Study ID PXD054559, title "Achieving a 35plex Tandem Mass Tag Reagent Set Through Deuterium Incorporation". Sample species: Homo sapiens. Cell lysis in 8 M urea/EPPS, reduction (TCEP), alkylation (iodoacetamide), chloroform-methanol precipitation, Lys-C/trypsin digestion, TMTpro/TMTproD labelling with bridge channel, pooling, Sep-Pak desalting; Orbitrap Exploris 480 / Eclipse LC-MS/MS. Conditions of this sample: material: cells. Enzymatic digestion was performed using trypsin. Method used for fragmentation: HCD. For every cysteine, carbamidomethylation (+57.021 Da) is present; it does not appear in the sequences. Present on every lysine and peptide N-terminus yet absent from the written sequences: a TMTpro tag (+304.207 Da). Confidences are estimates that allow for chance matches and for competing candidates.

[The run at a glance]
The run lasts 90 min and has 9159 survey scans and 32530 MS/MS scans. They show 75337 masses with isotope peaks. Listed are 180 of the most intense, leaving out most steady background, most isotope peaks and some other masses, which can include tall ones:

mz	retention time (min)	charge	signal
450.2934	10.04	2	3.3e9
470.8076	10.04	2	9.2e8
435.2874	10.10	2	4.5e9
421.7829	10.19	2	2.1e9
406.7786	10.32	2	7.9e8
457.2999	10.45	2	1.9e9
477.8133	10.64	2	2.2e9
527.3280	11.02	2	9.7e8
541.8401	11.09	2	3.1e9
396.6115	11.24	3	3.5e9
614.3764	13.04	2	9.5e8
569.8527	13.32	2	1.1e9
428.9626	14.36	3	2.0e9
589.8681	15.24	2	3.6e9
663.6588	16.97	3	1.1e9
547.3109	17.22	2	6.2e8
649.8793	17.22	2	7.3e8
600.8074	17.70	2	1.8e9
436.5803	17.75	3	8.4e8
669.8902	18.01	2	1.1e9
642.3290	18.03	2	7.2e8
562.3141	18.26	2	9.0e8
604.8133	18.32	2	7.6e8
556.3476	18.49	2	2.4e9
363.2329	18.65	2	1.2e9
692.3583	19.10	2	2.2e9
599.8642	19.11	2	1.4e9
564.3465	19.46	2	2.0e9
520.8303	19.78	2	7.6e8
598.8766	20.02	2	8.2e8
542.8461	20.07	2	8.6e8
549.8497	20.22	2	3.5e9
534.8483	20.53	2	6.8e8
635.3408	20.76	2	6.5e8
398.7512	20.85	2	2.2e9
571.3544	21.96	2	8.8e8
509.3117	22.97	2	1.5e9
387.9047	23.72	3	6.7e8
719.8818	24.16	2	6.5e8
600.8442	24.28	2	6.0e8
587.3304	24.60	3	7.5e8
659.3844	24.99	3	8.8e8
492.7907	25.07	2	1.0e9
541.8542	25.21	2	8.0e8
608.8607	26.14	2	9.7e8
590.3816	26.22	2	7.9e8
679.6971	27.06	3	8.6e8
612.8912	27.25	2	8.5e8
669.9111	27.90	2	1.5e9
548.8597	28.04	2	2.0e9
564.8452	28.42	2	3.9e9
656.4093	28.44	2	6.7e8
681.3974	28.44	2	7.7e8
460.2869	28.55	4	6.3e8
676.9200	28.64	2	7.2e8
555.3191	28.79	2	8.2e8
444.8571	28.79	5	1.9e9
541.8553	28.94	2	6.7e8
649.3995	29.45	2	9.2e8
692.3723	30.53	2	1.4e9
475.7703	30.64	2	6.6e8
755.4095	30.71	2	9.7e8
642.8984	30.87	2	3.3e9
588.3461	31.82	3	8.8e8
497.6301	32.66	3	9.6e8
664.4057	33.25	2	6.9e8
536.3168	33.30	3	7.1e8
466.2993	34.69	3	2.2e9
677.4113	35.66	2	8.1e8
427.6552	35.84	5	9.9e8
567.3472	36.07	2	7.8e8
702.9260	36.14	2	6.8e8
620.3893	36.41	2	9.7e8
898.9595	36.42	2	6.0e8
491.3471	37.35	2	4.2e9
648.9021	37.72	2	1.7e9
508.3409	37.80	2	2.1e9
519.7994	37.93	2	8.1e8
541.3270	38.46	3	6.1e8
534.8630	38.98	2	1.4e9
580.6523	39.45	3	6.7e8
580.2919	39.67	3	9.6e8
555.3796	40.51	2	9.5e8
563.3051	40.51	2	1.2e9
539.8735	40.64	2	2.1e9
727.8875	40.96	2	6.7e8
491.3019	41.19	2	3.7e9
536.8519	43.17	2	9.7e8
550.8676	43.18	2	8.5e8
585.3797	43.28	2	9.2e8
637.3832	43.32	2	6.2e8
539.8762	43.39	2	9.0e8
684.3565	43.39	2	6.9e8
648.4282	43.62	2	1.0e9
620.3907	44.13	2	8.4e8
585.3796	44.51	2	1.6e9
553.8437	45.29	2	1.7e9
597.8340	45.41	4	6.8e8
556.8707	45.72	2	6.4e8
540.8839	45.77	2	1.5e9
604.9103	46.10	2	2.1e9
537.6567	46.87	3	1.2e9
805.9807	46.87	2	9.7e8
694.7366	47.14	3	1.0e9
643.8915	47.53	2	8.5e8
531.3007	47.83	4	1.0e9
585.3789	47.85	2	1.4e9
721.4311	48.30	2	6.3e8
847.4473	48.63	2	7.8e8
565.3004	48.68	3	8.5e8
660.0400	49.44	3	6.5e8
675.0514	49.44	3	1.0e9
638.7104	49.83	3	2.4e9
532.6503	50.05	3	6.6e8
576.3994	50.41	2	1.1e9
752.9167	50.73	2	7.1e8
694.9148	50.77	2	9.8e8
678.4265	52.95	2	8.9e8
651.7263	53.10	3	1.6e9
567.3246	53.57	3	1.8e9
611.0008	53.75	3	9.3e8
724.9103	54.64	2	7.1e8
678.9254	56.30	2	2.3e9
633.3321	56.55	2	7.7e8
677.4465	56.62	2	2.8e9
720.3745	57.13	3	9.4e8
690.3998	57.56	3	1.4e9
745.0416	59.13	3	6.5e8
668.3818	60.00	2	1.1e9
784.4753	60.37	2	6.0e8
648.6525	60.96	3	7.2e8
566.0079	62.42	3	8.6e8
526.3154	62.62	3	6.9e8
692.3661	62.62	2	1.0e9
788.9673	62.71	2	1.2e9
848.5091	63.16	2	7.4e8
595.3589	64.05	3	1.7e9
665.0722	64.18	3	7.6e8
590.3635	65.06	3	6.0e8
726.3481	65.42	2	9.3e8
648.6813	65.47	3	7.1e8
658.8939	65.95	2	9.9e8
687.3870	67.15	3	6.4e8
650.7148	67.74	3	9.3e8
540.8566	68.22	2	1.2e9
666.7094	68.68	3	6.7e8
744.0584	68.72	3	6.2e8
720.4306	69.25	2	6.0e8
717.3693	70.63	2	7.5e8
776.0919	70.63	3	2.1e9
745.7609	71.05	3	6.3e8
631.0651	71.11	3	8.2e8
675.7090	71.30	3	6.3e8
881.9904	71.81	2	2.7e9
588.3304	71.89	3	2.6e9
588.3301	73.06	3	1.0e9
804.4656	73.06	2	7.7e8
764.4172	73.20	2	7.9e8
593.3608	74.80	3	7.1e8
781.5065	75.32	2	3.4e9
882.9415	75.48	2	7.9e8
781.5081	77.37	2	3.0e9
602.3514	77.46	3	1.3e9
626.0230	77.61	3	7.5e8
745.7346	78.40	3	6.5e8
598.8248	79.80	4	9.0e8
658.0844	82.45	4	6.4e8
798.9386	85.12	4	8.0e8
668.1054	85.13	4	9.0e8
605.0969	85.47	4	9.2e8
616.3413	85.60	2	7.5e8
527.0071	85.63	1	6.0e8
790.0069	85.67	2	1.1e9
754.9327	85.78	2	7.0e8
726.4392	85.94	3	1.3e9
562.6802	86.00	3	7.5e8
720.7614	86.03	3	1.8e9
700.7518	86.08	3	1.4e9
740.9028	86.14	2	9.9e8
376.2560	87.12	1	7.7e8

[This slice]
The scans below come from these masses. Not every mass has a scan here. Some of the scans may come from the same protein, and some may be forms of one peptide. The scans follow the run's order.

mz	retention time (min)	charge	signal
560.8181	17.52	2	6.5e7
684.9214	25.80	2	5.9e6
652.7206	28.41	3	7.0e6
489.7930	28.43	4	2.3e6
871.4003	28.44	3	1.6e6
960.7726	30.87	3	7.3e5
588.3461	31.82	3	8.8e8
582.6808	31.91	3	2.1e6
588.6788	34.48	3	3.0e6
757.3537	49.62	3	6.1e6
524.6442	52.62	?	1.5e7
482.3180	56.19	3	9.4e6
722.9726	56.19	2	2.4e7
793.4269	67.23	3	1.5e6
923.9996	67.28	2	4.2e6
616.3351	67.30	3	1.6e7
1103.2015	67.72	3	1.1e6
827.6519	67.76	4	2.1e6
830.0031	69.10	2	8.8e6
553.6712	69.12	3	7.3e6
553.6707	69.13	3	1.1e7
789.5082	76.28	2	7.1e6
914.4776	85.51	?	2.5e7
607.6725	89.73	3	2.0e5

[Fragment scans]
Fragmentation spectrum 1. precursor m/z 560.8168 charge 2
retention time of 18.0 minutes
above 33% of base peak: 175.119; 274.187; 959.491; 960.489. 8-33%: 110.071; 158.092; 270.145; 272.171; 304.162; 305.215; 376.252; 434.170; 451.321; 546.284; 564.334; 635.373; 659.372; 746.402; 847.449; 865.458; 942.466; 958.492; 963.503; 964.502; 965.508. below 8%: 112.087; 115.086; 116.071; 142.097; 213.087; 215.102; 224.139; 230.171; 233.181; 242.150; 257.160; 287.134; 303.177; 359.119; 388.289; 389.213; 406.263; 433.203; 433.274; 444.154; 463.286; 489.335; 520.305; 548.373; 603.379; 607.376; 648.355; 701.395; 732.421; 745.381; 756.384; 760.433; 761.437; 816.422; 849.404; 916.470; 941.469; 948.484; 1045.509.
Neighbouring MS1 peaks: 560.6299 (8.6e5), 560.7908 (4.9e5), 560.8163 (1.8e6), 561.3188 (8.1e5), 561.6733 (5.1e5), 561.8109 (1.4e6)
Likeliest peptide: ALGGEDVR
Confidence: 0.99
Close rivals: none in contention
Annotated peaks: 175.119 is y1; 274.187 is y2; 389.213 is y3; 745.381 is y7; 376.252 is b1; 489.335 is b2; 603.379 is b4; 732.421 is b5; 847.449 is b6; 158.092 is y1-NH3; 257.160 is y2-NH3; 359.119 is internal-GGED; 112.087 is immonium R-NH3; 305.215 is intact tag

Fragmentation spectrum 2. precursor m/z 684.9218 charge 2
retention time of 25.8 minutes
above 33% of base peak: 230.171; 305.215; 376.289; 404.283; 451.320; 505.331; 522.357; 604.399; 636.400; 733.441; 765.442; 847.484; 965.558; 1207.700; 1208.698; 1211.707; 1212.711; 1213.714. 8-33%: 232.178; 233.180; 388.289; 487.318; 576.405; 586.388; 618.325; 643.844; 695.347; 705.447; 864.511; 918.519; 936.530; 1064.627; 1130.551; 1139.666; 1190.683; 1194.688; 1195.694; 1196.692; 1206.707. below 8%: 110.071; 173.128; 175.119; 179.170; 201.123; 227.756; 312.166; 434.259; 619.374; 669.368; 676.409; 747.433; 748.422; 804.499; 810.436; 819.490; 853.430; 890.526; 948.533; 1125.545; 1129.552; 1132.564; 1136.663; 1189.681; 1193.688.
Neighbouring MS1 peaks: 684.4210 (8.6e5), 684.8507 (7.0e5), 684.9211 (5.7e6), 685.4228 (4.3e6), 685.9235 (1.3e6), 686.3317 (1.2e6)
Likeliest peptide: VTVENAK
Confidence: 0.99
Close rivals: none in contention
Annotated peaks: 451.320 is y1; 522.357 is y2; 636.400 is y3; 765.442 is y4; 864.511 is y5; 965.558 is y6; 404.283 is b1; 505.331 is b2; 604.399 is b3; 733.441 is b4; 847.484 is b5; 918.519 is b6; 619.374 is y3-NH3; 747.433 is y4-H2O; 748.422 is y4-NH3; 948.533 is y6-NH3; 487.318 is b2-H2O; 586.388 is b3-H2O; 376.289 is a1; 576.405 is a3; 705.447 is a4; 819.490 is a5; 890.526 is a6; 676.409 is p-NH3(2+); 173.128 is internal-TV-CO; 201.123 is internal-TV; 305.215 is intact tag

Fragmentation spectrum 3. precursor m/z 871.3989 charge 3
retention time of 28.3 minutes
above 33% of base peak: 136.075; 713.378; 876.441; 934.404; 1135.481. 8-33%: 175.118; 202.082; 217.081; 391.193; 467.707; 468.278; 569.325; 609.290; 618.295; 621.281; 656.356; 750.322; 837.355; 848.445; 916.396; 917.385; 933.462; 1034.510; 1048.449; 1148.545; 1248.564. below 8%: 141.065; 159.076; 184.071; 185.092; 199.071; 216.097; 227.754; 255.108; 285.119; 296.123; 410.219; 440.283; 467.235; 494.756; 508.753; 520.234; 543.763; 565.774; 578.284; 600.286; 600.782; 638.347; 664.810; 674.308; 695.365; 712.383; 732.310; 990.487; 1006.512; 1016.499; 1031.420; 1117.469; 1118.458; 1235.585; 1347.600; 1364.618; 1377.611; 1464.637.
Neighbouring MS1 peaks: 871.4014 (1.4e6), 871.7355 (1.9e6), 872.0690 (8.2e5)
Likeliest peptide: YTSGYGTNSELSNPSETESER
Confidence: 0.99
Close rivals: none in contention
Annotated peaks: 175.118 is y1; 391.193 is y3; 520.234 is y4; 621.281 is y5; 750.322 is y6; 837.355 is y7; 934.404 is y8; 467.707 is y8(2+); 1048.449 is y9; 1135.481 is y10; 1248.564 is y11; 1377.611 is y12; 1464.637 is y13; 468.278 is b1; 569.325 is b2; 656.356 is b3; 713.378 is b4; 876.441 is b5; 933.462 is b6; 1034.510 is b7; 1148.545 is b8; 1235.585 is b9; 1364.618 is b10; 732.310 is y6-H2O; 916.396 is y8-H2O; 917.385 is y8-NH3; 1031.420 is y9-NH3; 1117.469 is y10-H2O; 1118.458 is y10-NH3; 638.347 is b3-H2O; 695.365 is b4-H2O; 1016.499 is b7-H2O; 1347.600 is b10-NH3; 440.283 is a1; 848.445 is a5; 1006.512 is a7; 141.065 is internal-GT-H2O; 159.076 is internal-GT; 184.071 is internal-NS-H2O; 185.092 is internal-PS; 199.071 is internal-SE-H2O; 202.082 is internal-NS; 216.097 is internal-TN; 217.081 is internal-SE; 136.075 is immonium Y

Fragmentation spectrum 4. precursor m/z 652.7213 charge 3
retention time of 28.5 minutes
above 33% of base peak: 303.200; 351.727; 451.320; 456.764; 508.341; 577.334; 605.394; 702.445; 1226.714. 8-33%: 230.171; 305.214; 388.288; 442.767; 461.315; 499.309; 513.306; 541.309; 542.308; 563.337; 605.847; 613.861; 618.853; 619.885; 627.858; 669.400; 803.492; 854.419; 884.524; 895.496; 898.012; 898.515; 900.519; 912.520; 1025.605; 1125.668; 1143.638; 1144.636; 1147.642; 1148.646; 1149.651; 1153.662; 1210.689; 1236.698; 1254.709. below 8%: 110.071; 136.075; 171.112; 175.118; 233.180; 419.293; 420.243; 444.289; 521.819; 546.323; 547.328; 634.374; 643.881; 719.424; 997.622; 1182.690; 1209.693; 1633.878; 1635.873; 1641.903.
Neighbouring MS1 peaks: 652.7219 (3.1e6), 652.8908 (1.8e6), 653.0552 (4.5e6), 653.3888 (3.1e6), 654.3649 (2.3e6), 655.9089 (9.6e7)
Likeliest peptide: RPAGPELQTPPGK
Confidence: 0.99
Close rivals: none in contention
Annotated peaks: 451.320 is y1; 508.341 is y2; 605.394 is y3; 303.200 is y3(2+); 702.445 is y4; 351.727 is y4(2+); 803.492 is y5; 461.315 is b1; 912.520 is b6; 456.764 is b6(2+); 1025.605 is b7; 513.306 is b7(2+); 1153.662 is b8; 577.334 is b8(2+); 1254.709 is b9; 627.858 is b9(2+); 669.400 is b4-NH3; 895.496 is b6-NH3; 1236.698 is b9-H2O; 618.853 is b9-H2O(2+); 884.524 is a6; 1125.668 is a8; 1226.714 is a9; 305.214 is intact tag

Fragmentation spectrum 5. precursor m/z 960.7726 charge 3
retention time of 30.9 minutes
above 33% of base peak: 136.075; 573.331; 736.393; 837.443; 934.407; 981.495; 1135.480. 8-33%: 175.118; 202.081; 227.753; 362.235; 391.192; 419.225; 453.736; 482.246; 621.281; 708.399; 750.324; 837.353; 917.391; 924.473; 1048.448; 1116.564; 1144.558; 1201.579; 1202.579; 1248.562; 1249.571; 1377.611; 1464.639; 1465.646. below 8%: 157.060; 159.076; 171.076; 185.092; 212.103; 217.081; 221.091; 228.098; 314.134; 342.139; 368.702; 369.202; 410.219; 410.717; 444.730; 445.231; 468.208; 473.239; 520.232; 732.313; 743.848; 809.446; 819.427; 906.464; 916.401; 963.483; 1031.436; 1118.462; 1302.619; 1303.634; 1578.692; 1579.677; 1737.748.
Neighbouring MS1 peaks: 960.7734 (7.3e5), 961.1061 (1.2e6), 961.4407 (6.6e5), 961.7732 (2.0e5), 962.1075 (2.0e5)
Relative to scan 3, this peptide measures about 268.12 Da heavier. The peaks in common include that scan's y6, y7, y8, y9, y10, y11, y12 and y13. Shifted by that mass: scan 3's b1 to 736.393 (b4 here), b2 to 837.443 (b5 here), b3 to 924.473 (b6 here), b4 to 981.495 (b7 here), b5 to 1144.558 (b8 here).
Likeliest peptide: GPNYTSGYGTNSELSNPSETESER
Confidence: 0.99
Close rivals: none in contention
Annotated peaks: 175.118 is y1; 391.192 is y3; 520.232 is y4; 621.281 is y5; 750.324 is y6; 837.353 is y7; 934.407 is y8; 1048.448 is y9; 1135.480 is y10; 1248.562 is y11; 1377.611 is y12; 1464.639 is y13; 1578.692 is y14; 362.235 is b1; 573.331 is b3; 736.393 is b4; 837.443 is b5; 924.473 is b6; 981.495 is b7; 1144.558 is b8; 1201.579 is b9; 1302.619 is b10; 732.313 is y6-H2O; 916.401 is y8-H2O; 917.391 is y8-NH3; 1031.436 is y9-NH3; 1118.462 is y10-NH3; 819.427 is b5-H2O; 906.464 is b6-H2O; 963.483 is b7-H2O; 708.399 is a4; 809.446 is a5; 1116.564 is a8; 159.076 is internal-GT; 185.092 is internal-PS; 202.081 is internal-NS; 212.103 is internal-PN; 217.081 is internal-SE; 221.091 is internal-GY; 314.134 is internal-PSE; 136.075 is immonium Y; 1202.579 is b9+i; 1249.571 is y11+i; 1303.634 is b10+i; 1465.646 is y13+i

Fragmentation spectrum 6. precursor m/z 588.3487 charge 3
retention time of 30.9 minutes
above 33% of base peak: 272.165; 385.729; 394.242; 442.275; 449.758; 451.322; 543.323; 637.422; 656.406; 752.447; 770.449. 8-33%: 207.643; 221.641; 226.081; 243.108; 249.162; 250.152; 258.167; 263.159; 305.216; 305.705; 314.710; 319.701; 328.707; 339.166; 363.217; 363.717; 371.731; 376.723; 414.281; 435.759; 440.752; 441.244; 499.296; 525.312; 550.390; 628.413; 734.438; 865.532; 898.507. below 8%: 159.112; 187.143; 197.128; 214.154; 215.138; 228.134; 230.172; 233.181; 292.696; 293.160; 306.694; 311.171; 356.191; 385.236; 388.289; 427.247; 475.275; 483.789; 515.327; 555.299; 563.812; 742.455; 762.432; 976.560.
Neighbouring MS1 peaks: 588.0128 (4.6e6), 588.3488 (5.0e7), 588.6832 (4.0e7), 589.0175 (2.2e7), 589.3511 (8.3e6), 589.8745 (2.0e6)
Likeliest peptide: HTLNQIDSVK
Confidence: 0.99
Close rivals: none in contention
Annotated peaks: 451.322 is y1; 550.390 is y2; 637.422 is y3; 752.447 is y4; 865.532 is y5; 442.275 is b1; 221.641 is b1(2+); 543.323 is b2; 272.165 is b2(2+); 656.406 is b3; 328.707 is b3(2+); 770.449 is b4; 385.729 is b4(2+); 898.507 is b5; 449.758 is b5(2+); 563.812 is b7(2+); 734.438 is y4-H2O; 976.560 is y6-NH3; 525.312 is b2-H2O; 263.159 is b2-H2O(2+); 319.701 is b3-H2O(2+); 440.752 is b5-H2O(2+); 441.244 is b5-NH3(2+); 555.299 is b7-NH3(2+); 414.281 is a1; 515.327 is a2; 628.413 is a3; 742.455 is a4; 187.143 is internal-TL-CO; 197.128 is internal-TL-H2O; 215.138 is internal-TL; 228.134 is internal-LN; 243.108 is internal-NQ; 356.191 is internal-LNQ; 305.216 is intact tag

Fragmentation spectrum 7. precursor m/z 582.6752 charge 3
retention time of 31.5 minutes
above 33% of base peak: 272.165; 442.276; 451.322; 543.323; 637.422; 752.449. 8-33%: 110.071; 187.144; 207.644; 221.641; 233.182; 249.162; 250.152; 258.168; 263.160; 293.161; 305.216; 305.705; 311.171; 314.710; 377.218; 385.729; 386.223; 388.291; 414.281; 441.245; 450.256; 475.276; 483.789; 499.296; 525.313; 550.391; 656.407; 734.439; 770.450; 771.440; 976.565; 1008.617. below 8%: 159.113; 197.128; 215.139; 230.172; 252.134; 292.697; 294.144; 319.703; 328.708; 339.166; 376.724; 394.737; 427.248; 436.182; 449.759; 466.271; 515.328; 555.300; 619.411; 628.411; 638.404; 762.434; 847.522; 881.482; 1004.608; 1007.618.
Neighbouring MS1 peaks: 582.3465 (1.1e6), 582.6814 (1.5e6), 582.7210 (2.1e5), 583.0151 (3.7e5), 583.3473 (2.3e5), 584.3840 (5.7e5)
Against scan 6, this peptide measures about 17.02 Da lighter. Recurring here: that scan's b3, b3(2+), b4, b4(2+), y1, y2, y3 and y4. Shifted by that mass, divided by the ion's charge: that scan's b5 to 881.482, b5(2+) to 441.245, b7(2+) to 555.300.
Likeliest peptide: HTLNQ(-nh3)IDSVK
Confidence: 0.75
Close rivals: something unlisted (confidence 0.25)
Annotated peaks: 451.322 is y1; 550.391 is y2; 637.422 is y3; 752.449 is y4; 376.724 is y4(2+); 976.565 is y6; 442.276 is b1; 221.641 is b1(2+); 543.323 is b2; 272.165 is b2(2+); 656.407 is b3; 328.708 is b3(2+); 770.450 is b4; 385.729 is b4(2+); 881.482 is b5; 441.245 is b5(2+); 555.300 is b7(2+); 619.411 is y3-H2O; 734.439 is y4-H2O; 847.522 is y5-H2O; 525.313 is b2-H2O; 263.160 is b2-H2O(2+); 319.703 is b3-H2O(2+); 377.218 is b4-NH3(2+); 414.281 is a1; 515.328 is a2; 628.411 is a3; 187.144 is internal-TL-CO; 197.128 is internal-TL-H2O; 215.139 is internal-TL; 339.166 is internal-LNQ(-nh3); 110.071 is immonium H; 305.216 is intact tag

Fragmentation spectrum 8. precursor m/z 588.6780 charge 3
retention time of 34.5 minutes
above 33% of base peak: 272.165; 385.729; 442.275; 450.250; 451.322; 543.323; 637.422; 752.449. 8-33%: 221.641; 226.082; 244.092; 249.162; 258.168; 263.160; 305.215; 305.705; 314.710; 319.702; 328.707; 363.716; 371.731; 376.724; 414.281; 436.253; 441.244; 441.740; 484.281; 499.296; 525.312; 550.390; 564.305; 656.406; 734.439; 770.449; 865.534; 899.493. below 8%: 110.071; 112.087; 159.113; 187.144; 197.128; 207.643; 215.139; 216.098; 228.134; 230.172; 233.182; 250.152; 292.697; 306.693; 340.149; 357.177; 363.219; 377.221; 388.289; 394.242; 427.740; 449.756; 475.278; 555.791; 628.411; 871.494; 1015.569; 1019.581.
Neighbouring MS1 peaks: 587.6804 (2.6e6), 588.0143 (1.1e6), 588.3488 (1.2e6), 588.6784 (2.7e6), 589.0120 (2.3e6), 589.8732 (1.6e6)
Compared with scan 6, this peptide measures about 0.99 Da heavier. The peaks in common include scan 6's b3(2+), b4, b4(2+), y1, y2, y3, y4 and y5. Moved by the same mass, divided by the ion's charge: that scan's b5 to 899.493, b5(2+) to 450.250, b7(2+) to 564.305.
Likeliest peptide: HTLNQ(deam)IDSVK
Confidence: 0.99
Close rivals: none in contention
Annotated peaks: 451.322 is y1; 550.390 is y2; 637.422 is y3; 752.449 is y4; 865.534 is y5; 442.275 is b1; 221.641 is b1(2+); 543.323 is b2; 272.165 is b2(2+); 656.406 is b3; 328.707 is b3(2+); 770.449 is b4; 385.729 is b4(2+); 899.493 is b5; 450.250 is b5(2+); 564.305 is b7(2+); 734.439 is y4-H2O; 525.312 is b2-H2O; 263.160 is b2-H2O(2+); 319.702 is b3-H2O(2+); 441.244 is b5-H2O(2+); 441.740 is b5-NH3(2+); 555.791 is b7-NH3(2+); 414.281 is a1; 628.411 is a3; 871.494 is a5; 187.144 is internal-TL-CO; 197.128 is internal-TL-H2O; 215.139 is internal-TL; 216.098 is internal-NQ(deam)-CO; 228.134 is internal-LN; 244.092 is internal-NQ(deam); 357.177 is internal-LNQ(deam); 110.071 is immonium H; 305.215 is intact tag

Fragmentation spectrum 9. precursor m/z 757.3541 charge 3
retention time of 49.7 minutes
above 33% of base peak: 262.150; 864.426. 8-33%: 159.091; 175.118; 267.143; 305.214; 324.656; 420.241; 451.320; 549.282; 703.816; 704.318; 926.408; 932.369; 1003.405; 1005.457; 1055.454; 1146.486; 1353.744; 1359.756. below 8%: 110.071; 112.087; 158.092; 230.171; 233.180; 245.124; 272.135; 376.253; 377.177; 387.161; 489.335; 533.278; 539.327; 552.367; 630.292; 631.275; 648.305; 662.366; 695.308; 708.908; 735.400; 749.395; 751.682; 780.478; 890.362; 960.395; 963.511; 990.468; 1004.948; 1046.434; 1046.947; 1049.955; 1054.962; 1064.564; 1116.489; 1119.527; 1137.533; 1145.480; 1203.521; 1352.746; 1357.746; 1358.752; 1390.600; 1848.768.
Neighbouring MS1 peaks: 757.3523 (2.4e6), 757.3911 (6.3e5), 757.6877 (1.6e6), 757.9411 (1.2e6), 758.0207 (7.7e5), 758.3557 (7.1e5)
Likeliest peptide: DELSDWSLAGEDDRDSR
Confidence: 0.99
Close rivals: none in contention
Annotated peaks: 175.118 is y1; 262.150 is y2; 377.177 is y3; 533.278 is y4; 267.143 is y4(2+); 648.305 is y5; 324.656 is y5(2+); 703.816 is y12(2+); 420.241 is b1; 549.282 is b2; 662.366 is b3; 749.395 is b4; 864.426 is b5; 1137.533 is b7; 1004.948 is b15(2+); 158.092 is y1-NH3; 245.124 is y2-NH3; 630.292 is y5-H2O; 631.275 is y5-NH3; 932.369 is y8-NH3; 1003.405 is y9-NH3; 1116.489 is y10-NH3; 1203.521 is y11-NH3; 695.308 is y12-NH3(2+); 1119.527 is b7-H2O; 751.682 is p-NH3(3+); 272.135 is internal-DR; 387.161 is internal-DDR; 112.087 is immonium R-NH3; 159.091 is immonium W; 305.214 is intact tag; 704.318 is y12(2+)+i

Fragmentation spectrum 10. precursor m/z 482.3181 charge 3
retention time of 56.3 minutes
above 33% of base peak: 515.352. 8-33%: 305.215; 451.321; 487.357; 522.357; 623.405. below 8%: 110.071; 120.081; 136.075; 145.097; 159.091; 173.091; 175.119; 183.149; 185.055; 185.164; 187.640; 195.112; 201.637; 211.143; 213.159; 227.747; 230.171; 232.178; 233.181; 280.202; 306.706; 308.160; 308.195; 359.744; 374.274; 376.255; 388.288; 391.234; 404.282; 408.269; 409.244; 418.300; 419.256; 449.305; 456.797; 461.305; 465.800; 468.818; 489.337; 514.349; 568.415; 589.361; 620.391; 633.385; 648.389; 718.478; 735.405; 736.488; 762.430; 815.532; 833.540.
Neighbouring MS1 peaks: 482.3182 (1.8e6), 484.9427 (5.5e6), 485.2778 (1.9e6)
Likeliest peptide: PLPPLTAK
Confidence: 0.99
Close rivals: none in contention
Annotated peaks: 451.321 is y1; 522.357 is y2; 623.405 is y3; 736.488 is y4; 833.540 is y5; 465.800 is y6(2+); 515.352 is b2; 718.478 is y4-H2O; 359.744 is y4-H2O(2+); 815.532 is y5-H2O; 408.269 is y5-H2O(2+); 456.797 is y6-H2O(2+); 374.274 is a1; 487.357 is a2; 145.097 is internal-TA-CO; 173.091 is internal-TA; 183.149 is internal-LP-CO; 195.112 is internal-PP; 211.143 is internal-LP; 308.195 is internal-LPP; 409.244 is internal-PPLT; 305.215 is intact tag

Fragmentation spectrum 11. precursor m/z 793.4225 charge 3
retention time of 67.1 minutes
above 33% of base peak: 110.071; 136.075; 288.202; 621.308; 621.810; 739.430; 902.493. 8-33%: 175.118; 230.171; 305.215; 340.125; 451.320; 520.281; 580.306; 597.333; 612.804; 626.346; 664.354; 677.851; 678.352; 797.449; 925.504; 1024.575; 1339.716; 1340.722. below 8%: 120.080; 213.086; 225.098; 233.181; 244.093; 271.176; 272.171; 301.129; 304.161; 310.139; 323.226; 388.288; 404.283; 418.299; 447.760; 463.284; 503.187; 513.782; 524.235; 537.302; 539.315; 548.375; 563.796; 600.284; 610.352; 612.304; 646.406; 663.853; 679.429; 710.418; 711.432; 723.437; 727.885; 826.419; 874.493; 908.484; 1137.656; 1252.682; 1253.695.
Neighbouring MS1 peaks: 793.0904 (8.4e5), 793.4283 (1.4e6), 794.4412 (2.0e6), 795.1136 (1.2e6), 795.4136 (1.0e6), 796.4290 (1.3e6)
Likeliest peptide: TGYIYHSDIVQSLPPDLR
Confidence: 0.99
Close rivals: none in contention
Annotated peaks: 175.118 is y1; 288.202 is y2; 597.333 is y5; 710.418 is y6; 797.449 is y7; 925.504 is y8; 1024.575 is y9; 1137.656 is y10; 1252.682 is y11; 1339.716 is y12; 463.284 is b2; 626.346 is b3; 739.430 is b4; 902.493 is b5; 520.281 is b6(2+); 563.796 is b7(2+); 621.308 is b8(2+); 677.851 is b9(2+); 271.176 is y2-NH3; 580.306 is y5-NH3; 908.484 is y8-NH3; 612.304 is b8-H2O(2+); 826.419 is b12-NH3(2+); 711.432 is a4; 874.493 is a5; 213.086 is internal-PD; 225.098 is internal-HS; 301.129 is internal-YH; 310.139 is internal-PPD; 340.125 is internal-HSD; 503.187 is internal-YHSD; 110.071 is immonium H; 136.075 is immonium Y; 305.215 is intact tag; 612.804 is b8-H2O(2+)+i; 621.810 is b8(2+)+i; 678.352 is b9(2+)+i; 1253.695 is y11+i; 1340.722 is y12+i

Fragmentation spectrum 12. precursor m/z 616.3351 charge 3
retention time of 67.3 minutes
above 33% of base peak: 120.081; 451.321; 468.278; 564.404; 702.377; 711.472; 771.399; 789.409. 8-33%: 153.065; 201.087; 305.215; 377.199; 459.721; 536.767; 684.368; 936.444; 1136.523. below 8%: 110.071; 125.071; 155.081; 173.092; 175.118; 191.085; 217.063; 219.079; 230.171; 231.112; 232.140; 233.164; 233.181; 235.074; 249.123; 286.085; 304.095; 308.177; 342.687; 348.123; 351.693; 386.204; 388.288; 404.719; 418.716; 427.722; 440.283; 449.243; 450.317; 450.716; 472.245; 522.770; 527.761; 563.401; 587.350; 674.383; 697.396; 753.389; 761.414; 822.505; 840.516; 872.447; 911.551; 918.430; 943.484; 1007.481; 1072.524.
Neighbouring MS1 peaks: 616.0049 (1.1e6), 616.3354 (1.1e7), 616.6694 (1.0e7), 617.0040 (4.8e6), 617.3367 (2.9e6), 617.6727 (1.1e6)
Likeliest peptide: YFSSM(ox)AEFLK
Confidence: 0.99
Close rivals: none in contention
Annotated peaks: 451.321 is y1; 564.404 is y2; 711.472 is y3; 840.516 is y4; 911.551 is y5; 468.278 is b1; 702.377 is b3; 789.409 is b4; 936.444 is b5; 1007.481 is b6; 1136.523 is b7; 822.505 is y4-H2O; 684.368 is b3-H2O; 771.399 is b4-H2O; 872.447 is b5-CH4SO; 918.430 is b5-H2O; 943.484 is b6-CH4SO; 1072.524 is b7-CH4SO; 440.283 is a1; 587.350 is a2; 674.383 is a3; 761.414 is a4; 173.092 is internal-AE-CO; 191.085 is internal-M(ox)A-CO; 201.087 is internal-AE; 217.063 is internal-SM(ox)-H2O; 219.079 is internal-M(ox)A; 235.074 is internal-SM(ox); 348.123 is internal-M(ox)AE; 120.081 is immonium F; 305.215 is intact tag

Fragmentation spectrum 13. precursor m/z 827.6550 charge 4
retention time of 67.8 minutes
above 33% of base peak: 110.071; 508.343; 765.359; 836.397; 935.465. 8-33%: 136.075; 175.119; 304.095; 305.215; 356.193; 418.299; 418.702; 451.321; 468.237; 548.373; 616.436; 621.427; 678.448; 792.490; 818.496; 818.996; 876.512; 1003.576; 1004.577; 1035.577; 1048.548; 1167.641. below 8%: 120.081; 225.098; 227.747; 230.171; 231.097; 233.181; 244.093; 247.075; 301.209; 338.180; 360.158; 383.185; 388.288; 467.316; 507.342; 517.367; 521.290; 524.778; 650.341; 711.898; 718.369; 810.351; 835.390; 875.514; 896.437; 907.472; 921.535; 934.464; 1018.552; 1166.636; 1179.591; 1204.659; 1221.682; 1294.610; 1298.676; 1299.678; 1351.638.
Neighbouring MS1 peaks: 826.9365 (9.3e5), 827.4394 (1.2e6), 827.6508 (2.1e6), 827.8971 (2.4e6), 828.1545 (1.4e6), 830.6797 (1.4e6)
Likeliest peptide: TDEDAVLMDGMTESDTASVNENGLGK
Confidence: 0.90
Close rivals: none in contention
Annotated peaks: 451.321 is y1; 508.343 is y2; 621.427 is y3; 678.448 is y4; 792.490 is y5; 921.535 is y6; 1035.577 is y7; 1221.682 is y9; 521.290 is b2; 765.359 is b4; 836.397 is b5; 935.465 is b6; 1048.548 is b7; 1179.591 is b8; 1294.610 is b9; 1351.638 is b10; 1018.552 is y7-NH3; 1204.659 is y9-NH3; 907.472 is a6; 231.097 is internal-TE; 244.093 is internal-NE; 247.075 is internal-MD; 304.095 is internal-MDG; 360.158 is internal-LMD; 305.215 is intact tag

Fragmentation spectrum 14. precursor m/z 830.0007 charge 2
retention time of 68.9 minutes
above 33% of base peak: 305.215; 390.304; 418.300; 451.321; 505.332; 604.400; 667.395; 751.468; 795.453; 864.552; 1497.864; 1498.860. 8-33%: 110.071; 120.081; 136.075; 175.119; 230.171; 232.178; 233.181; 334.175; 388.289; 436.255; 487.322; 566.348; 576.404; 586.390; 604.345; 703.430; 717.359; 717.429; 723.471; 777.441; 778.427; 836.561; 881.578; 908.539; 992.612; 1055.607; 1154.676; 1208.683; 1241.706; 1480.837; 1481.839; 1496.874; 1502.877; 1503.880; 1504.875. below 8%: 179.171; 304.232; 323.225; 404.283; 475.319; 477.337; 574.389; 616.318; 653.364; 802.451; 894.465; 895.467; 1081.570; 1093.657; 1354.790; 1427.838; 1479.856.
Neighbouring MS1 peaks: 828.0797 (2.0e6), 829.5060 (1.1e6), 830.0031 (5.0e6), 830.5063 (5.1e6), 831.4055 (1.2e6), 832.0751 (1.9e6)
Likeliest peptide: ISVFIQTDK
Confidence: 0.99
Close rivals: none in contention
Annotated peaks: 451.321 is y1; 566.348 is y2; 667.395 is y3; 795.453 is y4; 908.539 is y5; 1055.607 is y6; 1154.676 is y7; 1241.706 is y8; 418.300 is b1; 505.332 is b2; 604.400 is b3; 751.468 is b4; 864.552 is b5; 992.612 is b6; 1093.657 is b7; 1208.683 is b8; 777.441 is y4-H2O; 778.427 is y4-NH3; 487.322 is b2-H2O; 586.390 is b3-H2O; 390.304 is a1; 477.337 is a2; 576.404 is a3; 723.471 is a4; 836.561 is a5; 334.175 is internal-SVF; 120.081 is immonium F; 305.215 is intact tag

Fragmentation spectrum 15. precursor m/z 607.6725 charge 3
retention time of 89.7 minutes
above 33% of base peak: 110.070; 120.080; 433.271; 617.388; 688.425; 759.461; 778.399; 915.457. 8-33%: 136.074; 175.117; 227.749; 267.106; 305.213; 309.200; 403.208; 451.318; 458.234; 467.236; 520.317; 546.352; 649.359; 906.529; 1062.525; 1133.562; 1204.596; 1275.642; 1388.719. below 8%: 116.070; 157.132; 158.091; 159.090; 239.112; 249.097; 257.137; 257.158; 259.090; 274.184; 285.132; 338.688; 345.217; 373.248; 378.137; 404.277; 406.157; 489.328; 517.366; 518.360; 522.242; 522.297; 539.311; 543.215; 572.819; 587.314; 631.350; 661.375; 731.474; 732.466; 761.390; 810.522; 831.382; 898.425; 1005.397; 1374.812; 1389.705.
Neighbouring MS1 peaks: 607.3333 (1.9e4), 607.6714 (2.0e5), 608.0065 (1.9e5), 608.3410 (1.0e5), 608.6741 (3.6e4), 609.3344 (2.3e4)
Likeliest peptide: QLAAAFHEEFVVR
Confidence: 0.99
Close rivals: none in contention
Annotated peaks: 175.117 is y1; 274.184 is y2; 373.248 is y3; 520.317 is y4; 649.359 is y5; 778.399 is y6; 915.457 is y7; 458.234 is y7(2+); 1062.525 is y8; 1133.562 is y9; 1204.596 is y10; 1275.642 is y11; 1388.719 is y12; 433.271 is b1; 546.352 is b2; 617.388 is b3; 688.425 is b4; 759.461 is b5; 906.529 is b6; 522.297 is b7(2+); 158.091 is y1-NH3; 257.158 is y2-NH3; 631.350 is y5-H2O; 898.425 is y7-NH3; 518.360 is a2; 239.112 is internal-HE-CO; 249.097 is internal-HE-H2O; 257.137 is internal-FH-CO; 259.090 is internal-EE; 267.106 is internal-HE; 285.132 is internal-FH; 406.157 is internal-EEF; 543.215 is internal-FHEE; 110.070 is immonium H; 120.080 is immonium F; 305.213 is intact tag

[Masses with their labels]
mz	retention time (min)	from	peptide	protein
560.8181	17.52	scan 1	ALGGEDVR	AHSG of Bos taurus, a contaminant
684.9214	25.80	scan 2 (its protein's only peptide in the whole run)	VTVENAK	RAD1 (rests on one peptide)
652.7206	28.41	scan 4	RPAGPELQTPPGK	LEMD3
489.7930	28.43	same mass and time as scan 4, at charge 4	RPAGPELQTPPGK	LEMD3
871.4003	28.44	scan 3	YTSGYGTNSELSNPSETESER	FXR1
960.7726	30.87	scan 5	GPNYTSGYGTNSELSNPSETESER	FXR1
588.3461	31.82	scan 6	HTLNQIDSVK	AHSG of Bos taurus, a contaminant
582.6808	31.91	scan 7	HTLNQ(-nh3)IDSVK (uncertain)	AHSG of Bos taurus, a contaminant, if the peptide is right
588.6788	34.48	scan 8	HTLNQ(deam)IDSVK	AHSG of Bos taurus, a contaminant
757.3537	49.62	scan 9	DELSDWSLAGEDDRDSR	FXR1
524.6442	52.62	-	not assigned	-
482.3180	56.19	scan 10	PLPPLTAK	LEMD3
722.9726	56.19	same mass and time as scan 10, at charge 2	PLPPLTAK	LEMD3
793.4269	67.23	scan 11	TGYIYHSDIVQSLPPDLR	PRPF31
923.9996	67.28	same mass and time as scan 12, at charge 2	YFSSM(ox)AEFLK	PRPF31
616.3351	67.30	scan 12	YFSSM(ox)AEFLK	PRPF31
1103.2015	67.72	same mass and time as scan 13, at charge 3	TDEDAVLMDGMTESDTASVNENGLGK	a variant or close relative of FXR1
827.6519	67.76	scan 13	TDEDAVLMDGMTESDTASVNENGLGK	a variant or close relative of FXR1
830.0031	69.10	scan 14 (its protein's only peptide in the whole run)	ISVFIQTDK	CD109 (rests on one peptide)
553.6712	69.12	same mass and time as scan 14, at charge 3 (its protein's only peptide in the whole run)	ISVFIQTDK	CD109 (rests on one peptide)
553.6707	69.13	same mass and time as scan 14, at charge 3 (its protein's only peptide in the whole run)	ISVFIQTDK	CD109 (rests on one peptide)
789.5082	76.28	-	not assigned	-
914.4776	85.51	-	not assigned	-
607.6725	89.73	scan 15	QLAAAFHEEFVVR	FXR1

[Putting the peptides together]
- Scans 1, 6 and 8: 2 peptides of Alpha-2-HS-glycoprotein (AHSG, P12763, Bos taurus), a common contaminant. These scans cover residues 58-67 and 238-245 of its 359 residues. Scan 7 may belong here too.
- Scans 3, 5, 9, 13 and 15: 5 peptides of RNA-binding protein FXR1 (FXR1, P51114) or of its close relatives.
- Scans 4 and 10: 2 peptides of Inner nuclear membrane protein Man1 (LEMD3, Q9Y2U8). These scans cover residues 201-213 and 293-300 of its 911 residues.
- Scans 11 and 12: 2 peptides of U4/U6 small nuclear ribonucleoprotein Prp31 (PRPF31, Q8WWY3). These scans cover residues 271-288 and 479-488 of its 499 residues.